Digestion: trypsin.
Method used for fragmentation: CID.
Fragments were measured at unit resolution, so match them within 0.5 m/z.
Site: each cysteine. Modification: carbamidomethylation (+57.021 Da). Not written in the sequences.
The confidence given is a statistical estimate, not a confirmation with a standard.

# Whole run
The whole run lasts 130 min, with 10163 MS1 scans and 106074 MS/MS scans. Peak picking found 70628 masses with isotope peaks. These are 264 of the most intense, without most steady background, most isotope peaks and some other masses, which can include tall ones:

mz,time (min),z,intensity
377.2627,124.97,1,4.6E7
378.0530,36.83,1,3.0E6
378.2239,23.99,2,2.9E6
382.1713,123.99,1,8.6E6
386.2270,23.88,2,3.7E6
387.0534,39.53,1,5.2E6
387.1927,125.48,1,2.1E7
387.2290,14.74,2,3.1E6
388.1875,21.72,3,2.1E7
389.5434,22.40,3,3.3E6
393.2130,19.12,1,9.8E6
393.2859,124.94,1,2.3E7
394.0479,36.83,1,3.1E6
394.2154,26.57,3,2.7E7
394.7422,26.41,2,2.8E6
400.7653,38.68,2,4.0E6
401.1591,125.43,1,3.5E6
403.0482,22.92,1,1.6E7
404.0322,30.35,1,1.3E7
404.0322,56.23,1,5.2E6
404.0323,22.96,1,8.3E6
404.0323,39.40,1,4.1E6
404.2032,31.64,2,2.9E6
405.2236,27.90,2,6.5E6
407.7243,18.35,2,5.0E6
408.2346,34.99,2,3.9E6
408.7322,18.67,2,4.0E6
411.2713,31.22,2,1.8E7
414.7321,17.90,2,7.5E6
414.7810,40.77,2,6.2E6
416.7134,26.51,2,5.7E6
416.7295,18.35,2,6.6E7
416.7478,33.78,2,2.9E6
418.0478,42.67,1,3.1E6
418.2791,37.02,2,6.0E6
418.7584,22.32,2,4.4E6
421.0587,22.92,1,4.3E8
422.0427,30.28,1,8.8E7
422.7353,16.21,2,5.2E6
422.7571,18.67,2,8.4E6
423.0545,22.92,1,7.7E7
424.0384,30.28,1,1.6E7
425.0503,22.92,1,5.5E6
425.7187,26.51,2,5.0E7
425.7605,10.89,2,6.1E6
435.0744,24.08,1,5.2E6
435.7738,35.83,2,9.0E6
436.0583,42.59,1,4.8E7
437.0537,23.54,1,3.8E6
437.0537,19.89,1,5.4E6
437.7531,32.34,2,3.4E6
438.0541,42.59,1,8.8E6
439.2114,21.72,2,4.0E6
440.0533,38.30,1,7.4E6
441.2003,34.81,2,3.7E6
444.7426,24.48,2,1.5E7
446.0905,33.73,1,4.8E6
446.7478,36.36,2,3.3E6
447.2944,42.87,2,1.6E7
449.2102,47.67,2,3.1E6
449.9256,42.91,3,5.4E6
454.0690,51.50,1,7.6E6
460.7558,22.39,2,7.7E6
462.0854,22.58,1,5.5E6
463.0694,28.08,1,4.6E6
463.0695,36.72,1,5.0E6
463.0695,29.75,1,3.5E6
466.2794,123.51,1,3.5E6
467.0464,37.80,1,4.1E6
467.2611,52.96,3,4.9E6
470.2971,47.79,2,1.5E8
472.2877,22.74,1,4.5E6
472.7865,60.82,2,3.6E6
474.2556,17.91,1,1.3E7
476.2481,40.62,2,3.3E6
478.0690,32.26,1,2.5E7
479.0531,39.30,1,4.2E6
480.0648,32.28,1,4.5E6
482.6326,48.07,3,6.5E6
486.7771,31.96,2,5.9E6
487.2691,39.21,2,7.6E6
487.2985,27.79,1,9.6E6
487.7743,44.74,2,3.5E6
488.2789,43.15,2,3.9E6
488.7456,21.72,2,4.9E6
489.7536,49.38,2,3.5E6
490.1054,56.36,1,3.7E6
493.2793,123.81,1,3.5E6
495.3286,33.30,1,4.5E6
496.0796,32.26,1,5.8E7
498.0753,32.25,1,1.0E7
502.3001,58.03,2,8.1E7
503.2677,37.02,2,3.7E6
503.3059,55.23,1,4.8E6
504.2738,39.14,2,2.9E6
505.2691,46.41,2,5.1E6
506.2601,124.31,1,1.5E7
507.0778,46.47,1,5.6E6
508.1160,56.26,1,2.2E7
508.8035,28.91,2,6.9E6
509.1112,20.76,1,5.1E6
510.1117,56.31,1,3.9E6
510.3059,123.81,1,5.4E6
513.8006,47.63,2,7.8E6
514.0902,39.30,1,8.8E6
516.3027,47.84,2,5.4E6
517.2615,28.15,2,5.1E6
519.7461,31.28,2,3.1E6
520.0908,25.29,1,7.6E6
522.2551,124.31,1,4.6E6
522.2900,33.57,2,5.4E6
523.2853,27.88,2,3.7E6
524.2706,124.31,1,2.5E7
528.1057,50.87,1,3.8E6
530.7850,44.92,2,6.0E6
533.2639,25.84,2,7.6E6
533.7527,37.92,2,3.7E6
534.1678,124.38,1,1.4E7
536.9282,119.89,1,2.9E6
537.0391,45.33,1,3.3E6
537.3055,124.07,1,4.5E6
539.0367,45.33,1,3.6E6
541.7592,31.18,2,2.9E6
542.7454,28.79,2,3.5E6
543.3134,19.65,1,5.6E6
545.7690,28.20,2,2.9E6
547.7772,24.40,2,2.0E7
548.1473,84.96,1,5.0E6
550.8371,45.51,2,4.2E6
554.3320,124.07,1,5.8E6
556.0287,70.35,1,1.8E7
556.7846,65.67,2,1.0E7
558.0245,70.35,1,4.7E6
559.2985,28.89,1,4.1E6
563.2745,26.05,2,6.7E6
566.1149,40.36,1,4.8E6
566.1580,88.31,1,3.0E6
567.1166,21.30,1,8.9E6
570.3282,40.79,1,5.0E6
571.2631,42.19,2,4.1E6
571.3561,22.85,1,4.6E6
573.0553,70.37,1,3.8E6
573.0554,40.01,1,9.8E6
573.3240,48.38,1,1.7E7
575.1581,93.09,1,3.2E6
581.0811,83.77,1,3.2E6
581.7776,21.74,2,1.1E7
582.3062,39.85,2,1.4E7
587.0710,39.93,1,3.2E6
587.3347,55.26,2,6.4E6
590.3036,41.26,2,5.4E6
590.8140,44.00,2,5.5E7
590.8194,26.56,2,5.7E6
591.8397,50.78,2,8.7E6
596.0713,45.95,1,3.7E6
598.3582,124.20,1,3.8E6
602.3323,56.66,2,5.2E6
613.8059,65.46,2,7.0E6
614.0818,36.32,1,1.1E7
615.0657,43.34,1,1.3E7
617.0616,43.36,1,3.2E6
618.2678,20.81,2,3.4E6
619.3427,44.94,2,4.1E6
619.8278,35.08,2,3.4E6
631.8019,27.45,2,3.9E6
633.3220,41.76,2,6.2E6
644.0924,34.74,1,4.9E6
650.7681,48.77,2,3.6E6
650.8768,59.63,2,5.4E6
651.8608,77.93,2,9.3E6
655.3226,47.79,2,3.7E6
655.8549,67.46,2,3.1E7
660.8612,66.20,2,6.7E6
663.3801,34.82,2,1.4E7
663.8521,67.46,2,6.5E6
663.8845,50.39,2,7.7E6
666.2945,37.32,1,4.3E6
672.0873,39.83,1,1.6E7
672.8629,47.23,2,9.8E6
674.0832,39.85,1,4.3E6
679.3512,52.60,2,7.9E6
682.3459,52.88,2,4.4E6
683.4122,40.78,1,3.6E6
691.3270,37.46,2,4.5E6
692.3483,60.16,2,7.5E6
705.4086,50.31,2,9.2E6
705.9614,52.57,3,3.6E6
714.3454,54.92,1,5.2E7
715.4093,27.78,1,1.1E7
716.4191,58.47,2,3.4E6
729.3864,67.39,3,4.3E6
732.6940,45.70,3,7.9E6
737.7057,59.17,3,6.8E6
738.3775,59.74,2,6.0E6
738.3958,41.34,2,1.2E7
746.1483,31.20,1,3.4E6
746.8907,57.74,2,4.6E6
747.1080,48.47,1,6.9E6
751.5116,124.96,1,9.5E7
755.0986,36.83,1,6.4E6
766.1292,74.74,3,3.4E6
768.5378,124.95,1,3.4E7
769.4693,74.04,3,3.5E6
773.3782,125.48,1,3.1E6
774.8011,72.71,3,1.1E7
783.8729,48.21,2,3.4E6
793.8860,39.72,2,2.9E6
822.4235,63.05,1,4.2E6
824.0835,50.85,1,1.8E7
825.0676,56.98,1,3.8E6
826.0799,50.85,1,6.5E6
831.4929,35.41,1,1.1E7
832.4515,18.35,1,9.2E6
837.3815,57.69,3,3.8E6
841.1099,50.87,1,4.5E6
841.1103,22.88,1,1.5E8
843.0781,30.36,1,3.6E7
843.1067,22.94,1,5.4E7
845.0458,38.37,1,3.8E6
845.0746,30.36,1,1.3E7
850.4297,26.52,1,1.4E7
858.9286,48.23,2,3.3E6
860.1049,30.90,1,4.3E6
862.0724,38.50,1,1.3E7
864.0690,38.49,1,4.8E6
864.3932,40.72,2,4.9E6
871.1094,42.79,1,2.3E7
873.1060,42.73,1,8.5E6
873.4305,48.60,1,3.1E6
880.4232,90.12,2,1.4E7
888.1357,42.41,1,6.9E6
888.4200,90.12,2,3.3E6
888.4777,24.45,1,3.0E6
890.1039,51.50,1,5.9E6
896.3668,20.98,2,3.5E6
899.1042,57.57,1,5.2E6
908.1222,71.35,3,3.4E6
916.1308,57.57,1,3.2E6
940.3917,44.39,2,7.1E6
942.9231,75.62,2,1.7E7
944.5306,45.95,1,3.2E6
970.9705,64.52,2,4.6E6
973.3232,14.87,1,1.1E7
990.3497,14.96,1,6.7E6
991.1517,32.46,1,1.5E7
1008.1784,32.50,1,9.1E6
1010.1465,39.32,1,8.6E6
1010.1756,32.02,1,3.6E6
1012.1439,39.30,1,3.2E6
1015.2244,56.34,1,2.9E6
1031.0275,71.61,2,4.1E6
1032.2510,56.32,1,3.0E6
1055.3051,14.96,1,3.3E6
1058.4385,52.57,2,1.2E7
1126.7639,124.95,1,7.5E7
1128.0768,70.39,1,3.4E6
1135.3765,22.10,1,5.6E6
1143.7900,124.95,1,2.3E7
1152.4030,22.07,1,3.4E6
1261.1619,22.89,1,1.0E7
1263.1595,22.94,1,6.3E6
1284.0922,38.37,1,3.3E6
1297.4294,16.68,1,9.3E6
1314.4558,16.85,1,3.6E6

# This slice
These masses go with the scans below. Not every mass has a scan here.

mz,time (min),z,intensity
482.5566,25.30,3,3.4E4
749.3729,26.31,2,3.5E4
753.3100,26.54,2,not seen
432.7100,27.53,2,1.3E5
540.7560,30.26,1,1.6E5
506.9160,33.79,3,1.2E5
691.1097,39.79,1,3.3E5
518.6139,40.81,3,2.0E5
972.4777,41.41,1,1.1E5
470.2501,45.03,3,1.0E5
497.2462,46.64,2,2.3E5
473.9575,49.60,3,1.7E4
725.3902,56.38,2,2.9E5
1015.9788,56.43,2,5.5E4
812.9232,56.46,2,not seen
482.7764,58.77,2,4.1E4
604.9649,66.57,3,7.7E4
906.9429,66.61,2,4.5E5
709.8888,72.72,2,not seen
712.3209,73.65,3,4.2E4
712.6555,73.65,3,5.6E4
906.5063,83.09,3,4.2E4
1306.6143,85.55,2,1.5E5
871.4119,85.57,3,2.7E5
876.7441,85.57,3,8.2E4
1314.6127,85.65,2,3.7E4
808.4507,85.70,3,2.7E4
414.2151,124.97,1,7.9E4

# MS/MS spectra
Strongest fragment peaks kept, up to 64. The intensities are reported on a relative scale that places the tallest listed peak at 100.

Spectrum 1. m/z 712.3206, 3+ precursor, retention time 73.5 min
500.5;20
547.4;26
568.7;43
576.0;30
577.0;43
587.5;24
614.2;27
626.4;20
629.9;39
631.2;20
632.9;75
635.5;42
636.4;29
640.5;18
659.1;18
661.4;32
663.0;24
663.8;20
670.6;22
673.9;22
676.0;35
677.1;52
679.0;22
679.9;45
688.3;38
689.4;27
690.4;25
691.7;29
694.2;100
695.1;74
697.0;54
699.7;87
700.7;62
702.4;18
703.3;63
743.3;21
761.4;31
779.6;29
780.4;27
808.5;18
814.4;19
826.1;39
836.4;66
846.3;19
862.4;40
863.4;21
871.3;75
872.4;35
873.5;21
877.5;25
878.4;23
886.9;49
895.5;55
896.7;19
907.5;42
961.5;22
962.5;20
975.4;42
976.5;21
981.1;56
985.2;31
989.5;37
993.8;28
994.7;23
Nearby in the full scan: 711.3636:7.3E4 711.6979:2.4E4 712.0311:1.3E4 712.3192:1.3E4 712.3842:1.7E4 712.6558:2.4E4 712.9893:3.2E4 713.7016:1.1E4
Labelled peaks:
568.7: b8 2+
614.2: y4
632.9: b9 2+
661.4: b10 2+
697.0: b11 2+
743.3: y5
761.4: b12 2+
814.4: y6
826.1: b13 2+
871.3: y7
872.4: y7 iso1
907.5: b14 2+
981.1: b15 2+
989.5: b7
Leading candidate: DRLDYYYFQGAEEYFR
Reliability: high

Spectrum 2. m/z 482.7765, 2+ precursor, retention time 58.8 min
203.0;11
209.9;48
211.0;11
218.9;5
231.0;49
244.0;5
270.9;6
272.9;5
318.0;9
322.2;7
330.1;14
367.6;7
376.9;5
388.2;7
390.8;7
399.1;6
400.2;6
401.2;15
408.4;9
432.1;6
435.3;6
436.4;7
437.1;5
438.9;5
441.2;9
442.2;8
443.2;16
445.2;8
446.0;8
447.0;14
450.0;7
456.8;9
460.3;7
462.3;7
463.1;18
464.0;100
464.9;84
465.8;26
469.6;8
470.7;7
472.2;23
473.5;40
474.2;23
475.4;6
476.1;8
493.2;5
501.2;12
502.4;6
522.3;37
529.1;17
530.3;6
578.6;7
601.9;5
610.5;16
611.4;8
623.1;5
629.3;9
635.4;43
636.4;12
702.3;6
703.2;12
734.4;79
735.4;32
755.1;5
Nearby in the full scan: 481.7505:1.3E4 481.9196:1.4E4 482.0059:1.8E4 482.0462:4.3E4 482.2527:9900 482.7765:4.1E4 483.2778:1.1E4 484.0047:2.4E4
Labelled peaks:
203.0: a2
231.0: b2
322.2: y2
330.1: b3
435.3: y3
443.2: b4
473.5: prec-H2O 2+
522.3: y4
635.4: y5
636.4: y5 iso1
734.4: y6
735.4: y6 iso1
Leading candidate: TEVLSLFR
Reliability: high

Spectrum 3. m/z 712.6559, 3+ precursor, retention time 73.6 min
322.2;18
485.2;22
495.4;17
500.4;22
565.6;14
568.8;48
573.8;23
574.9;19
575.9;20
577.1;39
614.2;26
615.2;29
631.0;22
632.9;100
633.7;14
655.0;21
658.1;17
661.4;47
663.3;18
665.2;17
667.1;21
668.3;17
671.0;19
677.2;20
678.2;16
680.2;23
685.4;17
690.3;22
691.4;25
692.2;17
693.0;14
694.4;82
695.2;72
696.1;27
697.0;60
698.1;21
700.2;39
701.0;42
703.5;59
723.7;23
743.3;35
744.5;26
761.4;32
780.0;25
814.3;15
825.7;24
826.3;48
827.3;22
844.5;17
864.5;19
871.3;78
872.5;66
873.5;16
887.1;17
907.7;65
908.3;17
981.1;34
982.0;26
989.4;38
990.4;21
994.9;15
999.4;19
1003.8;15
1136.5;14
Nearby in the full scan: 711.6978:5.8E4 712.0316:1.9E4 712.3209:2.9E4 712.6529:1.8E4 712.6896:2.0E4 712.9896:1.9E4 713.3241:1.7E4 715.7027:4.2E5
Labelled peaks:
322.2: y2
485.2: y3
495.4: b7 2+
500.4: y8 2+
568.8: b8 2+
573.8: y9 2+
614.2: y4
632.9: b9 2+
661.4: b10 2+
663.3: b5
697.0: b11 2+
743.3: y5
761.4: b12 2+
814.3: y6
826.3: b6
827.3: b6 iso1
871.3: y7
907.7: b14 2+
981.1: b15 2+
989.4: b7
990.4: b7 iso1
999.4: y8
1136.5: b8
Leading candidate: DRLDYYYFQGAEEYFR as its M+1 isotope
Reliability: high

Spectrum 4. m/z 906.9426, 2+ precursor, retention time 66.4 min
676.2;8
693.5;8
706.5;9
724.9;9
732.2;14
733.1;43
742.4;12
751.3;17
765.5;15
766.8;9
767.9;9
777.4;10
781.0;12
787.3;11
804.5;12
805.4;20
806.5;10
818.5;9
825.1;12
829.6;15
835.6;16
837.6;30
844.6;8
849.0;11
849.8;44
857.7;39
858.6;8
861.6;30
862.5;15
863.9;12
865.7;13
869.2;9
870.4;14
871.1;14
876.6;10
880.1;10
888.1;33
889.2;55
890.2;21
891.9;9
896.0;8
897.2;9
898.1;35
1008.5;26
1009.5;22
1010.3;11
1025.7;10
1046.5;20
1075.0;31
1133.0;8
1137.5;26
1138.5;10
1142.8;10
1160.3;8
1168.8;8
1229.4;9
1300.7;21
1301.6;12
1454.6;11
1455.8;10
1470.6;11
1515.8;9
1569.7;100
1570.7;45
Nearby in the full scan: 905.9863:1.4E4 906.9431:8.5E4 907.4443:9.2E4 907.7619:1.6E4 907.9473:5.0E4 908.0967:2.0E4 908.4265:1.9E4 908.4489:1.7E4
Labelled peaks:
676.2: b6
777.4: a7
787.3: b7-H2O
804.5: y7
805.4: b7
806.5: b7 iso1
857.7: y15 2+
861.6: y8
862.5: y8 iso1
898.1: prec-H2O 2+
1008.5: y9
1137.5: y10
1138.5: y10 iso1
1300.7: y11
1301.6: y11 iso1
1454.6: b13
1455.8: b13 iso1
1515.8: y13
1569.7: b14
1570.7: b14 iso1
Leading candidate: VPTSQYEFGANFLDPK
Reliability: high

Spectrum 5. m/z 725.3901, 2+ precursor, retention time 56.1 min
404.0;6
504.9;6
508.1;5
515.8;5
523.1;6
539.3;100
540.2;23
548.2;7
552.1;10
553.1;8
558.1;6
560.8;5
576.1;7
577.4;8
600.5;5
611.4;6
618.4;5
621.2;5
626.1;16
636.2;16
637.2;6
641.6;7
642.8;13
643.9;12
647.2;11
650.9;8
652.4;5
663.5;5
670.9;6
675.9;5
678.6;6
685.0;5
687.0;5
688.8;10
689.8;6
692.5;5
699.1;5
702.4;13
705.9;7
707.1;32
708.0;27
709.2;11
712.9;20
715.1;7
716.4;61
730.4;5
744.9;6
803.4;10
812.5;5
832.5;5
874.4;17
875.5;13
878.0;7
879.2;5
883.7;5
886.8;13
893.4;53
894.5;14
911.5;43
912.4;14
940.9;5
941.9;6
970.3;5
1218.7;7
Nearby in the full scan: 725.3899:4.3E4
Labelled peaks:
539.3: y5
540.2: y5 iso1
647.2: b6
675.9: y12 2+
702.4: y6
716.4: prec-H2O 2+
730.4: b7-H2O
803.4: y7
874.4: y8
893.4: b8-H2O
894.5: b8-H2O iso1
911.5: b8
912.4: b8 iso1
1218.7: b11
Leading candidate: VVETFATYPPLGR
Reliability: high

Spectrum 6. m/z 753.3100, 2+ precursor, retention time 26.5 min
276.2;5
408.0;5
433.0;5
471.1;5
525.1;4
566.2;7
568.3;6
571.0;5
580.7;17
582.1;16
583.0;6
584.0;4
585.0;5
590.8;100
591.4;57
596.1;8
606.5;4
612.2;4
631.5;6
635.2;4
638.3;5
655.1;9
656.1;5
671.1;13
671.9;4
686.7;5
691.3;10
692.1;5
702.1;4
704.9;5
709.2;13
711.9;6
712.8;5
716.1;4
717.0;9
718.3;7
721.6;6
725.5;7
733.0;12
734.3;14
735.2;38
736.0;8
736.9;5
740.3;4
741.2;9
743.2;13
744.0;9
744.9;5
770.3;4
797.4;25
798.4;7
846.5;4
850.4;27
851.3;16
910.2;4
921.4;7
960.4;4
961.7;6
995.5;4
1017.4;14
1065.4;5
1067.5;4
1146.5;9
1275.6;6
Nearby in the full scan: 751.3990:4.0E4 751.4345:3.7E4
Labelled peaks:
471.1: b4-H2O
596.1: y6
638.3: y13 2+
691.3: b6-H2O
692.1: b6-H2O iso1
709.2: b6
740.3: y8
797.4: y9
798.4: y9 iso1
910.2: b9
960.4: y10
1017.4: y11
1146.5: y12
1275.6: y13
Leading candidate: TEEEGYGGSGYGSGR
Reliability: fairly high

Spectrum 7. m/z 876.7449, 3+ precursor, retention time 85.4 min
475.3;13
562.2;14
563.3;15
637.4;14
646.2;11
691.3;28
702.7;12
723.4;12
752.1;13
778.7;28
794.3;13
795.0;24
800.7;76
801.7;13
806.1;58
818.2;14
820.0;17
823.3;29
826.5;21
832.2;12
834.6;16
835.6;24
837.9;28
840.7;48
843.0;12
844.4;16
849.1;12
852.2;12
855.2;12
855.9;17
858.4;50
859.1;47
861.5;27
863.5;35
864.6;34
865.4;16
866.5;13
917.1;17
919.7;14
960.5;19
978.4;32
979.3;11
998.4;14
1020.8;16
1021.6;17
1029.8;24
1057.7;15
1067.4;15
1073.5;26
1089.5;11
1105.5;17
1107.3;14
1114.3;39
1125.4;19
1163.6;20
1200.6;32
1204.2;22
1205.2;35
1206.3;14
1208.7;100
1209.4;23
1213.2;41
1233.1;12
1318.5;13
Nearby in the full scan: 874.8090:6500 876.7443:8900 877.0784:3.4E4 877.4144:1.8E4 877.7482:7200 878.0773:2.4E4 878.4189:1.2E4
Labelled peaks:
475.3: y5
562.2: y6
563.3: y10 2+
691.3: y7
778.7: y14 2+
978.4: y9
979.3: y9 iso1
1029.8: y18 2+
1073.5: b9
1125.4: y10
1163.6: b20 2+
1204.2: b21-H2O 2+
1208.7: y21 2+
1213.2: b21 2+
Leading candidate: LVPFNPEYLDESVM(ox)WTESGDVGK
Reliability: fairly high

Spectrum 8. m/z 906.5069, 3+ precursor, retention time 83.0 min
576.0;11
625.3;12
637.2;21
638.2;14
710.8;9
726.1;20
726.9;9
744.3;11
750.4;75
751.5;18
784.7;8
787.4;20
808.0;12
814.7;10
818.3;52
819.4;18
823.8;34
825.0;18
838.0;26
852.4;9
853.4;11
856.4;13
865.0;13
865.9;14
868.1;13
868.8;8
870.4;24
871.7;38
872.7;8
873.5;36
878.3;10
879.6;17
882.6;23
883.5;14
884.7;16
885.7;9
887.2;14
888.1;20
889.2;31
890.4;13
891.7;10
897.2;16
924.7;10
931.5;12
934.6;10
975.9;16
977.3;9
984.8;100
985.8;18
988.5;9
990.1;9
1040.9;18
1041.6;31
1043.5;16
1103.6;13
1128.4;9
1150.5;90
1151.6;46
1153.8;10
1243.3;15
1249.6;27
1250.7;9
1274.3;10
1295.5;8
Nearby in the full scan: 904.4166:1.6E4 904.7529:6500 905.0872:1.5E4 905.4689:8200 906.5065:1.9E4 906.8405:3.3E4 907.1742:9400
Labelled peaks:
576.0: y11 2+
637.2: b7
750.4: b8
751.5: b8 iso1
784.7: b17 2+
823.8: b18-H2O 2+
838.0: y17 2+
984.8: y20 2+
1040.9: y21 2+
1043.5: b11
1150.5: y11
1151.6: y11 iso1
1249.6: y12
1250.7: y12 iso1
1274.3: y26 2+
Leading candidate: AVPQAAVLPPVPGATVVPFTAMQAAVSK
Reliability: fairly high

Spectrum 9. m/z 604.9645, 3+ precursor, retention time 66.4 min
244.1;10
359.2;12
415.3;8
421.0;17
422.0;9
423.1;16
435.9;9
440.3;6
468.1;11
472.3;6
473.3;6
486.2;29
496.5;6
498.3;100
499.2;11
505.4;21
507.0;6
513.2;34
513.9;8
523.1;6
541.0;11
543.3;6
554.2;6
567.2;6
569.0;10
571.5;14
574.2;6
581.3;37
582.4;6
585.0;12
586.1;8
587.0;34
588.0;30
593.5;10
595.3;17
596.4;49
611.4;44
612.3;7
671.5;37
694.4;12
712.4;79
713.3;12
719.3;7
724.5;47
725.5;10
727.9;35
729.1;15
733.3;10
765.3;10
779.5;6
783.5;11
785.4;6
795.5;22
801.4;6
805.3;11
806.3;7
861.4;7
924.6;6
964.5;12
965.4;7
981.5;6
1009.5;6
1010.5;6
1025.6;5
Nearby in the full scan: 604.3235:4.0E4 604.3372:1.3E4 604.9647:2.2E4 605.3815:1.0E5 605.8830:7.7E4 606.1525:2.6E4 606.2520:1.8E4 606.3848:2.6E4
Labelled peaks:
244.1: y2
359.2: y3
472.3: y4
513.2: b5
541.0: b10 2+
671.5: b12 2+
727.9: b13 2+
733.3: y6
785.4: b14 2+
805.3: b7
806.3: b7 iso1
861.4: y8
1009.5: b9
Leading candidate: VPTSQYEFGANFLDPK
Reliability: fairly high

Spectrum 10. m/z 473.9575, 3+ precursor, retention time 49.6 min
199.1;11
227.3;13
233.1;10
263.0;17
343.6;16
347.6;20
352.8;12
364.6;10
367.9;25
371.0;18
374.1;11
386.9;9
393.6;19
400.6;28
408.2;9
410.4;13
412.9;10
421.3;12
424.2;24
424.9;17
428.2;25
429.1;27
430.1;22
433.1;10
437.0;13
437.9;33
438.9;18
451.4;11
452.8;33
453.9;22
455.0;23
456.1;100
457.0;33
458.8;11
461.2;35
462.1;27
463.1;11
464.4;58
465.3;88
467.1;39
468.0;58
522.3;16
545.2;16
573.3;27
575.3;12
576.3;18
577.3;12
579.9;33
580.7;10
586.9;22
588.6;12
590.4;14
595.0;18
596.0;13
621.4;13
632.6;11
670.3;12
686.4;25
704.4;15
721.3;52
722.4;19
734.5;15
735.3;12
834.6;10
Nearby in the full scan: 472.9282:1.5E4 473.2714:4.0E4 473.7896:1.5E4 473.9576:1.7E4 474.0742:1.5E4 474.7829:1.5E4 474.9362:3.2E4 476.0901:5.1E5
Labelled peaks: no ion series assigned
Leading candidate: unidentified

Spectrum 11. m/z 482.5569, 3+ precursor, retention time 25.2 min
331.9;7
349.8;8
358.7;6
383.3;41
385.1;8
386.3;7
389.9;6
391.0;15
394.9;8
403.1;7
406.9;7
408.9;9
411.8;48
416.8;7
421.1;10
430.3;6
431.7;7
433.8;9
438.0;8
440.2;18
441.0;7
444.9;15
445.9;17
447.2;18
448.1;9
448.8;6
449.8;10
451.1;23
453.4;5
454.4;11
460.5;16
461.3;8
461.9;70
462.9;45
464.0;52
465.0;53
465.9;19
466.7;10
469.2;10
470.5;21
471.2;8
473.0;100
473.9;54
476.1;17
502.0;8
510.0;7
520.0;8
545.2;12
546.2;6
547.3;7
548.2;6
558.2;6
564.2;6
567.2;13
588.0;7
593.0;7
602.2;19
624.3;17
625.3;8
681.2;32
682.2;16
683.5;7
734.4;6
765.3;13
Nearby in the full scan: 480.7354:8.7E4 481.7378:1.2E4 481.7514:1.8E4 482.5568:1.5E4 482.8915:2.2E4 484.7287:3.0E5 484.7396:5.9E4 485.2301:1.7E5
Labelled peaks:
383.3: b8 2+
411.8: b9 2+
440.2: b10 2+
451.1: y9 2+
545.2: b6
567.2: y5
602.2: b7
624.3: y6
625.3: y6 iso1
681.2: y7
682.2: y7 iso1
765.3: b8
Leading candidate: HAPAPAGYGGGDYGR
Reliability: high

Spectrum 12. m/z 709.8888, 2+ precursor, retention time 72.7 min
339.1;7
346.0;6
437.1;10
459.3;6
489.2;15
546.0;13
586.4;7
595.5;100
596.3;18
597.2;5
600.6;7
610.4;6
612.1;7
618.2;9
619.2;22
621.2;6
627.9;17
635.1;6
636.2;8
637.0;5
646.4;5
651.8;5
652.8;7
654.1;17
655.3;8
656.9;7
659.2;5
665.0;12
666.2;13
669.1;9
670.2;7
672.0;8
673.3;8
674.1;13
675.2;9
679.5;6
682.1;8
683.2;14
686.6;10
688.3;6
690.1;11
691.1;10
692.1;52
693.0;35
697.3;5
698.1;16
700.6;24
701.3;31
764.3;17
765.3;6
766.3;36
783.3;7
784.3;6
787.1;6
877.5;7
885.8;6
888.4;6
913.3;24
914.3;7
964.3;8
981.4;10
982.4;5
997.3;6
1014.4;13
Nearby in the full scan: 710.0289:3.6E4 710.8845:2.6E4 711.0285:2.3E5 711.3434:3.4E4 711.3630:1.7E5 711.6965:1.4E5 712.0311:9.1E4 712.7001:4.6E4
Labelled peaks:
437.1: y3
595.5: y10 2+
636.2: b6-H2O
652.8: y11 2+
654.1: b6
655.3: b6 iso1
701.3: prec-NH3 2+
764.3: y6
765.3: y6 iso1
877.5: y7
981.4: b9
982.4: b9 iso1
Leading candidate: LDPSQIVEVYVR as its M+1 isotope
Reliability: high

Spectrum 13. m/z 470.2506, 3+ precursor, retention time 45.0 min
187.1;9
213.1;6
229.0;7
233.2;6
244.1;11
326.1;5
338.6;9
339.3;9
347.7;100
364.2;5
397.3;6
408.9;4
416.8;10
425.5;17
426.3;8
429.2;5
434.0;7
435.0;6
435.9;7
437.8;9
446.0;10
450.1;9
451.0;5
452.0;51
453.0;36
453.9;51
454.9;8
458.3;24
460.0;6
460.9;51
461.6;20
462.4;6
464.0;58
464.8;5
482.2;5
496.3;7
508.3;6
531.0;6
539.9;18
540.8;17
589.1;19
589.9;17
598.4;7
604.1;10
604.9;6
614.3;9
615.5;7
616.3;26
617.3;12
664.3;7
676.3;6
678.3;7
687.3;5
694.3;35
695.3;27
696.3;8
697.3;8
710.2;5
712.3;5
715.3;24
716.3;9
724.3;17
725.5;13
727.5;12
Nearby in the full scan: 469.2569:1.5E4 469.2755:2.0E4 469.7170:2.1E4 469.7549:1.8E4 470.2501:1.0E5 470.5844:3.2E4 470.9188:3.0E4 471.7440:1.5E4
Labelled peaks:
347.7: y6 2+
397.3: y7 2+
446.0: b4
496.3: y4
539.9: y10 2+
616.3: b6
617.3: b6 iso1
694.3: y6
715.3: b7
716.3: b7 iso1
Leading candidate: CAVDLGVPTAIHR
Reliability: high

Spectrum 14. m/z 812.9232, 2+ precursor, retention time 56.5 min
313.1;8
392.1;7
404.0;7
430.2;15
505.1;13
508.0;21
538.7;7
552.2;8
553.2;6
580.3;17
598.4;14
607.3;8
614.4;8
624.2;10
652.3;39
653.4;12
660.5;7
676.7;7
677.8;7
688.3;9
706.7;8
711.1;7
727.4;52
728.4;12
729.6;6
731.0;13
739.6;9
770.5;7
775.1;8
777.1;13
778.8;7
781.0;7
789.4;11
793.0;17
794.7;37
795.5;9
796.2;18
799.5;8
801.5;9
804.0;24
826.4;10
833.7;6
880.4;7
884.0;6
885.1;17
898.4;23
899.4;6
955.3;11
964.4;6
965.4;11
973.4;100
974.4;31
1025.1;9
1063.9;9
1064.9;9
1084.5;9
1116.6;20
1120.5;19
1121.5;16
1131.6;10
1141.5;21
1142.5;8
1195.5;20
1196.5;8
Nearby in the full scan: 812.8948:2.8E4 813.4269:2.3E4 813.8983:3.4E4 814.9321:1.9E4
Labelled peaks:
430.2: y4
652.3: b7-H2O
653.4: b7-H2O iso1
727.4: y7
728.4: y7 iso1
799.5: b8
804.0: prec-H2O 2+
826.4: y8
880.4: b9-H2O
898.4: b9
899.4: b9 iso1
1084.5: y10
1141.5: y11
1142.5: y11 iso1
1195.5: b12
1196.5: b12 iso1
Leading candidate: LAGELGEEVPSLPEGK
Reliability: fairly high

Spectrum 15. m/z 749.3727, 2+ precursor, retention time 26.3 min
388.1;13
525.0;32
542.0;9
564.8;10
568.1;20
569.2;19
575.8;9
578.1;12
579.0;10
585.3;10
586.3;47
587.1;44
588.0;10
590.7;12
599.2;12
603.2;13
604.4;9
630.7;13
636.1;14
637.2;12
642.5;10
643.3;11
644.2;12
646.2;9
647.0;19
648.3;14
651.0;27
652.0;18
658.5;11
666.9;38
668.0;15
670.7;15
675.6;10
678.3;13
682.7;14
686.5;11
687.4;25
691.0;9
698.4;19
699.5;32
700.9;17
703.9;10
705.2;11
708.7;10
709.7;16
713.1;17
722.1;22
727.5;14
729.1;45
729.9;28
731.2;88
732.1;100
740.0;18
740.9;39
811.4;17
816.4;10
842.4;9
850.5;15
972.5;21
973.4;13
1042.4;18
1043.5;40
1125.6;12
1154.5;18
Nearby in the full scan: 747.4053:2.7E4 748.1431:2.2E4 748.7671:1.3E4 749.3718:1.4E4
Labelled peaks:
388.1: y3
586.3: y12 2+
599.2: b7
727.5: y7
811.4: b10-NH3
842.4: y8
1043.5: y11
Leading candidate: AAAIQSGGDGPANVNR
Reliability: high

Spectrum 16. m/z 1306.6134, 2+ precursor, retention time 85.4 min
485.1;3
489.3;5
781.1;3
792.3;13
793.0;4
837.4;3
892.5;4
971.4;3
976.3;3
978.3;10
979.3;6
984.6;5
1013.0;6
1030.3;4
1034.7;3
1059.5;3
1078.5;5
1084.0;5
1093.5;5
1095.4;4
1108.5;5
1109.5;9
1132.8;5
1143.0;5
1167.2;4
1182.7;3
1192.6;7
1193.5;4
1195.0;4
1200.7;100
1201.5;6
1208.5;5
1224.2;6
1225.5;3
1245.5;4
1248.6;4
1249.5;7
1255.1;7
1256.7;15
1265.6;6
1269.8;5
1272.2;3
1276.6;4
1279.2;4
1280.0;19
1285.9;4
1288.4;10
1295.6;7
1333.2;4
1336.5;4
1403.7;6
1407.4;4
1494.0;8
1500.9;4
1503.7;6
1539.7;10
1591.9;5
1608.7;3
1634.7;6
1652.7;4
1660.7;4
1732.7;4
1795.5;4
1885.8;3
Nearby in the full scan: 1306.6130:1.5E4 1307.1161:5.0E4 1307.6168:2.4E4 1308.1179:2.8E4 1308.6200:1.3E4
Compared with scan 7, the neutral mass is about 16.00 Da lighter. Recurring here: scan 7's y9. Moved by the same mass, divided by the ion's charge: scan 7's y10 to 1109.5, y21 2+ to 1200.7.
Labelled peaks:
792.3: y8
978.3: y9
979.3: y9 iso1
1078.5: y19 2+
1109.5: y10
1200.7: y21 2+
1208.5: y11
1295.6: y12
1503.7: b13
1539.7: y14
1652.7: y15
Leading candidate: LVPFNPEYLDESVMWTESGDVGK
Reliability: fairly high

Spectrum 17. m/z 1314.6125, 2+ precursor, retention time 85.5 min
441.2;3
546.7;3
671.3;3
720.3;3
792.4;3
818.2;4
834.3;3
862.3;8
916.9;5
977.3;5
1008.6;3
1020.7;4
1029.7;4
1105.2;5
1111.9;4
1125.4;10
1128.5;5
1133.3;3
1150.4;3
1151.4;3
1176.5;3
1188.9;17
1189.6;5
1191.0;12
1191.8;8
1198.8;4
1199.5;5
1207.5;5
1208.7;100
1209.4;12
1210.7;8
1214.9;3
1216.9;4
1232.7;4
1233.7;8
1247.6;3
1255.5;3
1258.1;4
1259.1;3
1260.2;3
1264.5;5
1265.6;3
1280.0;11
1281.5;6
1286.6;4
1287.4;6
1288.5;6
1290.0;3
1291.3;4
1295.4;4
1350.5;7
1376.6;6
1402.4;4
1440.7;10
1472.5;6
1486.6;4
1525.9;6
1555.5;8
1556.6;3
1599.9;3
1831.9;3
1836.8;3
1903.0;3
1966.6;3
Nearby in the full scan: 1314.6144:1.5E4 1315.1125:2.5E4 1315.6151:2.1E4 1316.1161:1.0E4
Relative to scan 16, this peptide measures about 16.00 Da heavier. Recurring here: that scan's y8. Moved by the same mass, divided by the ion's charge: that scan's y10 to 1125.4, y21 2+ to 1208.7.
Labelled peaks:
792.4: y8
1125.4: y10
1188.9: b10
1207.5: y11-NH3
1208.7: y21 2+
1258.1: y22 2+
1440.7: y13
1486.6: b13-NH3
1831.9: y16
1836.8: b15
Leading candidate: LVPFNPEYLDESVM(ox)WTESGDVGK
Reliability: fairly high

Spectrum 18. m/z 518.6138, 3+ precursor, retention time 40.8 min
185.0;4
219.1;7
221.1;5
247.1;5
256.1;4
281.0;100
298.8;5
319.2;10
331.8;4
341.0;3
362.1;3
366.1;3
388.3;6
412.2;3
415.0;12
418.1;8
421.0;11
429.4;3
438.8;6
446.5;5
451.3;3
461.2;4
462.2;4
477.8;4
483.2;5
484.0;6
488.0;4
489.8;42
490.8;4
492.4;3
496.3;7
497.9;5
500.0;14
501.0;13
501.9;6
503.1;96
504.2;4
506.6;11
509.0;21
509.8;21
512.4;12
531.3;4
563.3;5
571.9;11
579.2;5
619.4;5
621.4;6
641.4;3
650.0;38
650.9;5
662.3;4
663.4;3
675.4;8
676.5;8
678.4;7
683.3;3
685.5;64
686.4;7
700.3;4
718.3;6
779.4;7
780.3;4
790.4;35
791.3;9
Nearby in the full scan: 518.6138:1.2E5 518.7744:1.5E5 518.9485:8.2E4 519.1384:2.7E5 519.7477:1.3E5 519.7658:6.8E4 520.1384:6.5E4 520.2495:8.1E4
Labelled peaks:
185.0: b2
256.1: b3
412.2: b5
415.0: y11 3+
462.2: y4
489.8: y14 3+
506.6: y9-H2O 2+ or y9-NH3 2+
563.3: y5
571.9: y10 2+
650.0: y12 2+
662.3: b7
678.4: y6
685.5: y13 2+
779.4: y7
780.3: y7 iso1
Leading candidate: SPAGVIHLTDTSVTR
Reliability: high

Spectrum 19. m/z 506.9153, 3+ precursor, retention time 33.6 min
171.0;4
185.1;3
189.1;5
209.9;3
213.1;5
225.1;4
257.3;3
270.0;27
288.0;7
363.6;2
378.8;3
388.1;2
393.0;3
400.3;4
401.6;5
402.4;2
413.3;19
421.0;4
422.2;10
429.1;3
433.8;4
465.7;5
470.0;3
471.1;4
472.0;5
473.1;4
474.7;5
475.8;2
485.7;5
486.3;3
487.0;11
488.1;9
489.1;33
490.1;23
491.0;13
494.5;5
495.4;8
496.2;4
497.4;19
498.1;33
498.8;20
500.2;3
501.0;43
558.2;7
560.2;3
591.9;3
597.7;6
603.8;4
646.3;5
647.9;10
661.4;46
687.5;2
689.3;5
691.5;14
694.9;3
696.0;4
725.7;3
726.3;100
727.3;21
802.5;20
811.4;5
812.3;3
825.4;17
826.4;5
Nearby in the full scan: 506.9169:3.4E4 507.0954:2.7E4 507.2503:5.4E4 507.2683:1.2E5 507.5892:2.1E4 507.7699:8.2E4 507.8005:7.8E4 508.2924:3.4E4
Labelled peaks:
225.1: b2
501.0: prec-H2O 3+
558.2: b5
646.3: y5
647.9: y10 2+
691.5: y11 2+
726.3: b6-H2O
727.3: b6-H2O iso1
Leading candidate: HSLGYWEDEKVR
Reliability: high

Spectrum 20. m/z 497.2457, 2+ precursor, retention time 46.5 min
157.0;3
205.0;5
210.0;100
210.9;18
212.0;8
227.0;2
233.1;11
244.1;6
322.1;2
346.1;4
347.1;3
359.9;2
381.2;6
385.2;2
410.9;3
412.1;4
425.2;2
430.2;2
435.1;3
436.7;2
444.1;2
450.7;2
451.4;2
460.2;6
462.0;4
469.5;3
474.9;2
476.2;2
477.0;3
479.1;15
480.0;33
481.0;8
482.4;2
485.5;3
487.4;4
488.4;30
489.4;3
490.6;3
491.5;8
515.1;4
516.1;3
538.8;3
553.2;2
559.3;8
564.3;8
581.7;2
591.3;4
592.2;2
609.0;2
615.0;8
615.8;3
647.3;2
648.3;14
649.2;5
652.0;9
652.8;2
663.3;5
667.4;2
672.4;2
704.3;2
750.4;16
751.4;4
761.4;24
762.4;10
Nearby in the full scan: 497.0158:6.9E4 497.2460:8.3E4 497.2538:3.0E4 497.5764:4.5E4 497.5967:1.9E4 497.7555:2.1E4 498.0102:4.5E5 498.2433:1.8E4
Labelled peaks:
205.0: a2
233.1: b2
346.1: b3
347.1: y3
385.2: b4-H2O
460.2: y4
488.4: prec-H2O 2+
591.3: y5
592.2: y5 iso1
647.3: b6
648.3: y6
649.2: y6 iso1
761.4: y7
Leading candidate: TMIGMIDGR
Reliability: high

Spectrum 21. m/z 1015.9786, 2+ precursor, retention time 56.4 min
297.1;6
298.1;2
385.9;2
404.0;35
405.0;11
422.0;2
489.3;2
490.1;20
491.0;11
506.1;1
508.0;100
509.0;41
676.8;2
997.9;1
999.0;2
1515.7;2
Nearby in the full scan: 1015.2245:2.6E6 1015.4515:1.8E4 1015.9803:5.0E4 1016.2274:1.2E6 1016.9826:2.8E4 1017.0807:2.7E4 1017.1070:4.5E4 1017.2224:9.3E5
Labelled peaks:
404.0: y4
405.0: y4 iso1
1515.7: y17
Leading candidate: AEDTVPAAAAAAATSVDDAEGK
Reliability: low

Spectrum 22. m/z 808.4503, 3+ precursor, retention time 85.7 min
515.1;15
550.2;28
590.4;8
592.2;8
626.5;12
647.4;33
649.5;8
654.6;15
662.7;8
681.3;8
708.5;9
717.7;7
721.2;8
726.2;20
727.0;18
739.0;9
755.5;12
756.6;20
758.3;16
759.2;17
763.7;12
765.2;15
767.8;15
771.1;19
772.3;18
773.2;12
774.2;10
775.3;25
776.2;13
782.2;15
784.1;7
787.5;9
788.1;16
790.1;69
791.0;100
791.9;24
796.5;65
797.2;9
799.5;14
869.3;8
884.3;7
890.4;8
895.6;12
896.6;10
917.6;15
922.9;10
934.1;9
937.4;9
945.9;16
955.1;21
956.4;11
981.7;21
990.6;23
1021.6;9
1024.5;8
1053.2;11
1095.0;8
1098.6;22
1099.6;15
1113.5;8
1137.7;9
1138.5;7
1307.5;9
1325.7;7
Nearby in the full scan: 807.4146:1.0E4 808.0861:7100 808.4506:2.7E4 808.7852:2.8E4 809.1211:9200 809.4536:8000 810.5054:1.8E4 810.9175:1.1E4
Labelled peaks:
515.1: b6
590.4: y6
647.4: y7
765.2: y15 2+
775.3: y8
776.2: y8 iso1
782.2: b9
917.6: b19 2+
945.9: b20 2+ or y19-H2O 2+
955.1: y19 2+
990.6: y20 2+
1024.5: b11
1053.2: b22 2+
1098.6: y11
1099.6: y11 iso1
1137.7: b12
1138.5: b12 iso1
1325.7: b14
Leading candidate: GDGTLAPVAIELSTPLLQGGLTTAK
Reliability: fairly high

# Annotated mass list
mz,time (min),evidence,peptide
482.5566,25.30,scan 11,HAPAPAGYGGGDYGR
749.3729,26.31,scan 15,AAAIQSGGDGPANVNR
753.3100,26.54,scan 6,TEEEGYGGSGYGSGR
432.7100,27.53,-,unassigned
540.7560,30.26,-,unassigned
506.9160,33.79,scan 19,HSLGYWEDEKVR
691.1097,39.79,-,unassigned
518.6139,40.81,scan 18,SPAGVIHLTDTSVTR
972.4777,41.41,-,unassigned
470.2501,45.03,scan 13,CAVDLGVPTAIHR
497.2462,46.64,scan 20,TMIGMIDGR
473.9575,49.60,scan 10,unassigned
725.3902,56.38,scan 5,VVETFATYPPLGR
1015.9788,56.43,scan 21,AEDTVPAAAAAAATSVDDAEGK (uncertain)
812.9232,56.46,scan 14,LAGELGEEVPSLPEGK
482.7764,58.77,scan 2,TEVLSLFR
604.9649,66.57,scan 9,VPTSQYEFGANFLDPK
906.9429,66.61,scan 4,VPTSQYEFGANFLDPK
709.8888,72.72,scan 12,LDPSQIVEVYVR as its M+1 isotope
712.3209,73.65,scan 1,DRLDYYYFQGAEEYFR
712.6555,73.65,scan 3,DRLDYYYFQGAEEYFR as its M+1 isotope
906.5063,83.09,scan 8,AVPQAAVLPPVPGATVVPFTAMQAAVSK
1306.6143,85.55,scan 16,LVPFNPEYLDESVMWTESGDVGK
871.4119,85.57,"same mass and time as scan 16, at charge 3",LVPFNPEYLDESVMWTESGDVGK
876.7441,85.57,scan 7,LVPFNPEYLDESVM(ox)WTESGDVGK
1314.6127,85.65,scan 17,LVPFNPEYLDESVM(ox)WTESGDVGK
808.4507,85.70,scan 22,GDGTLAPVAIELSTPLLQGGLTTAK
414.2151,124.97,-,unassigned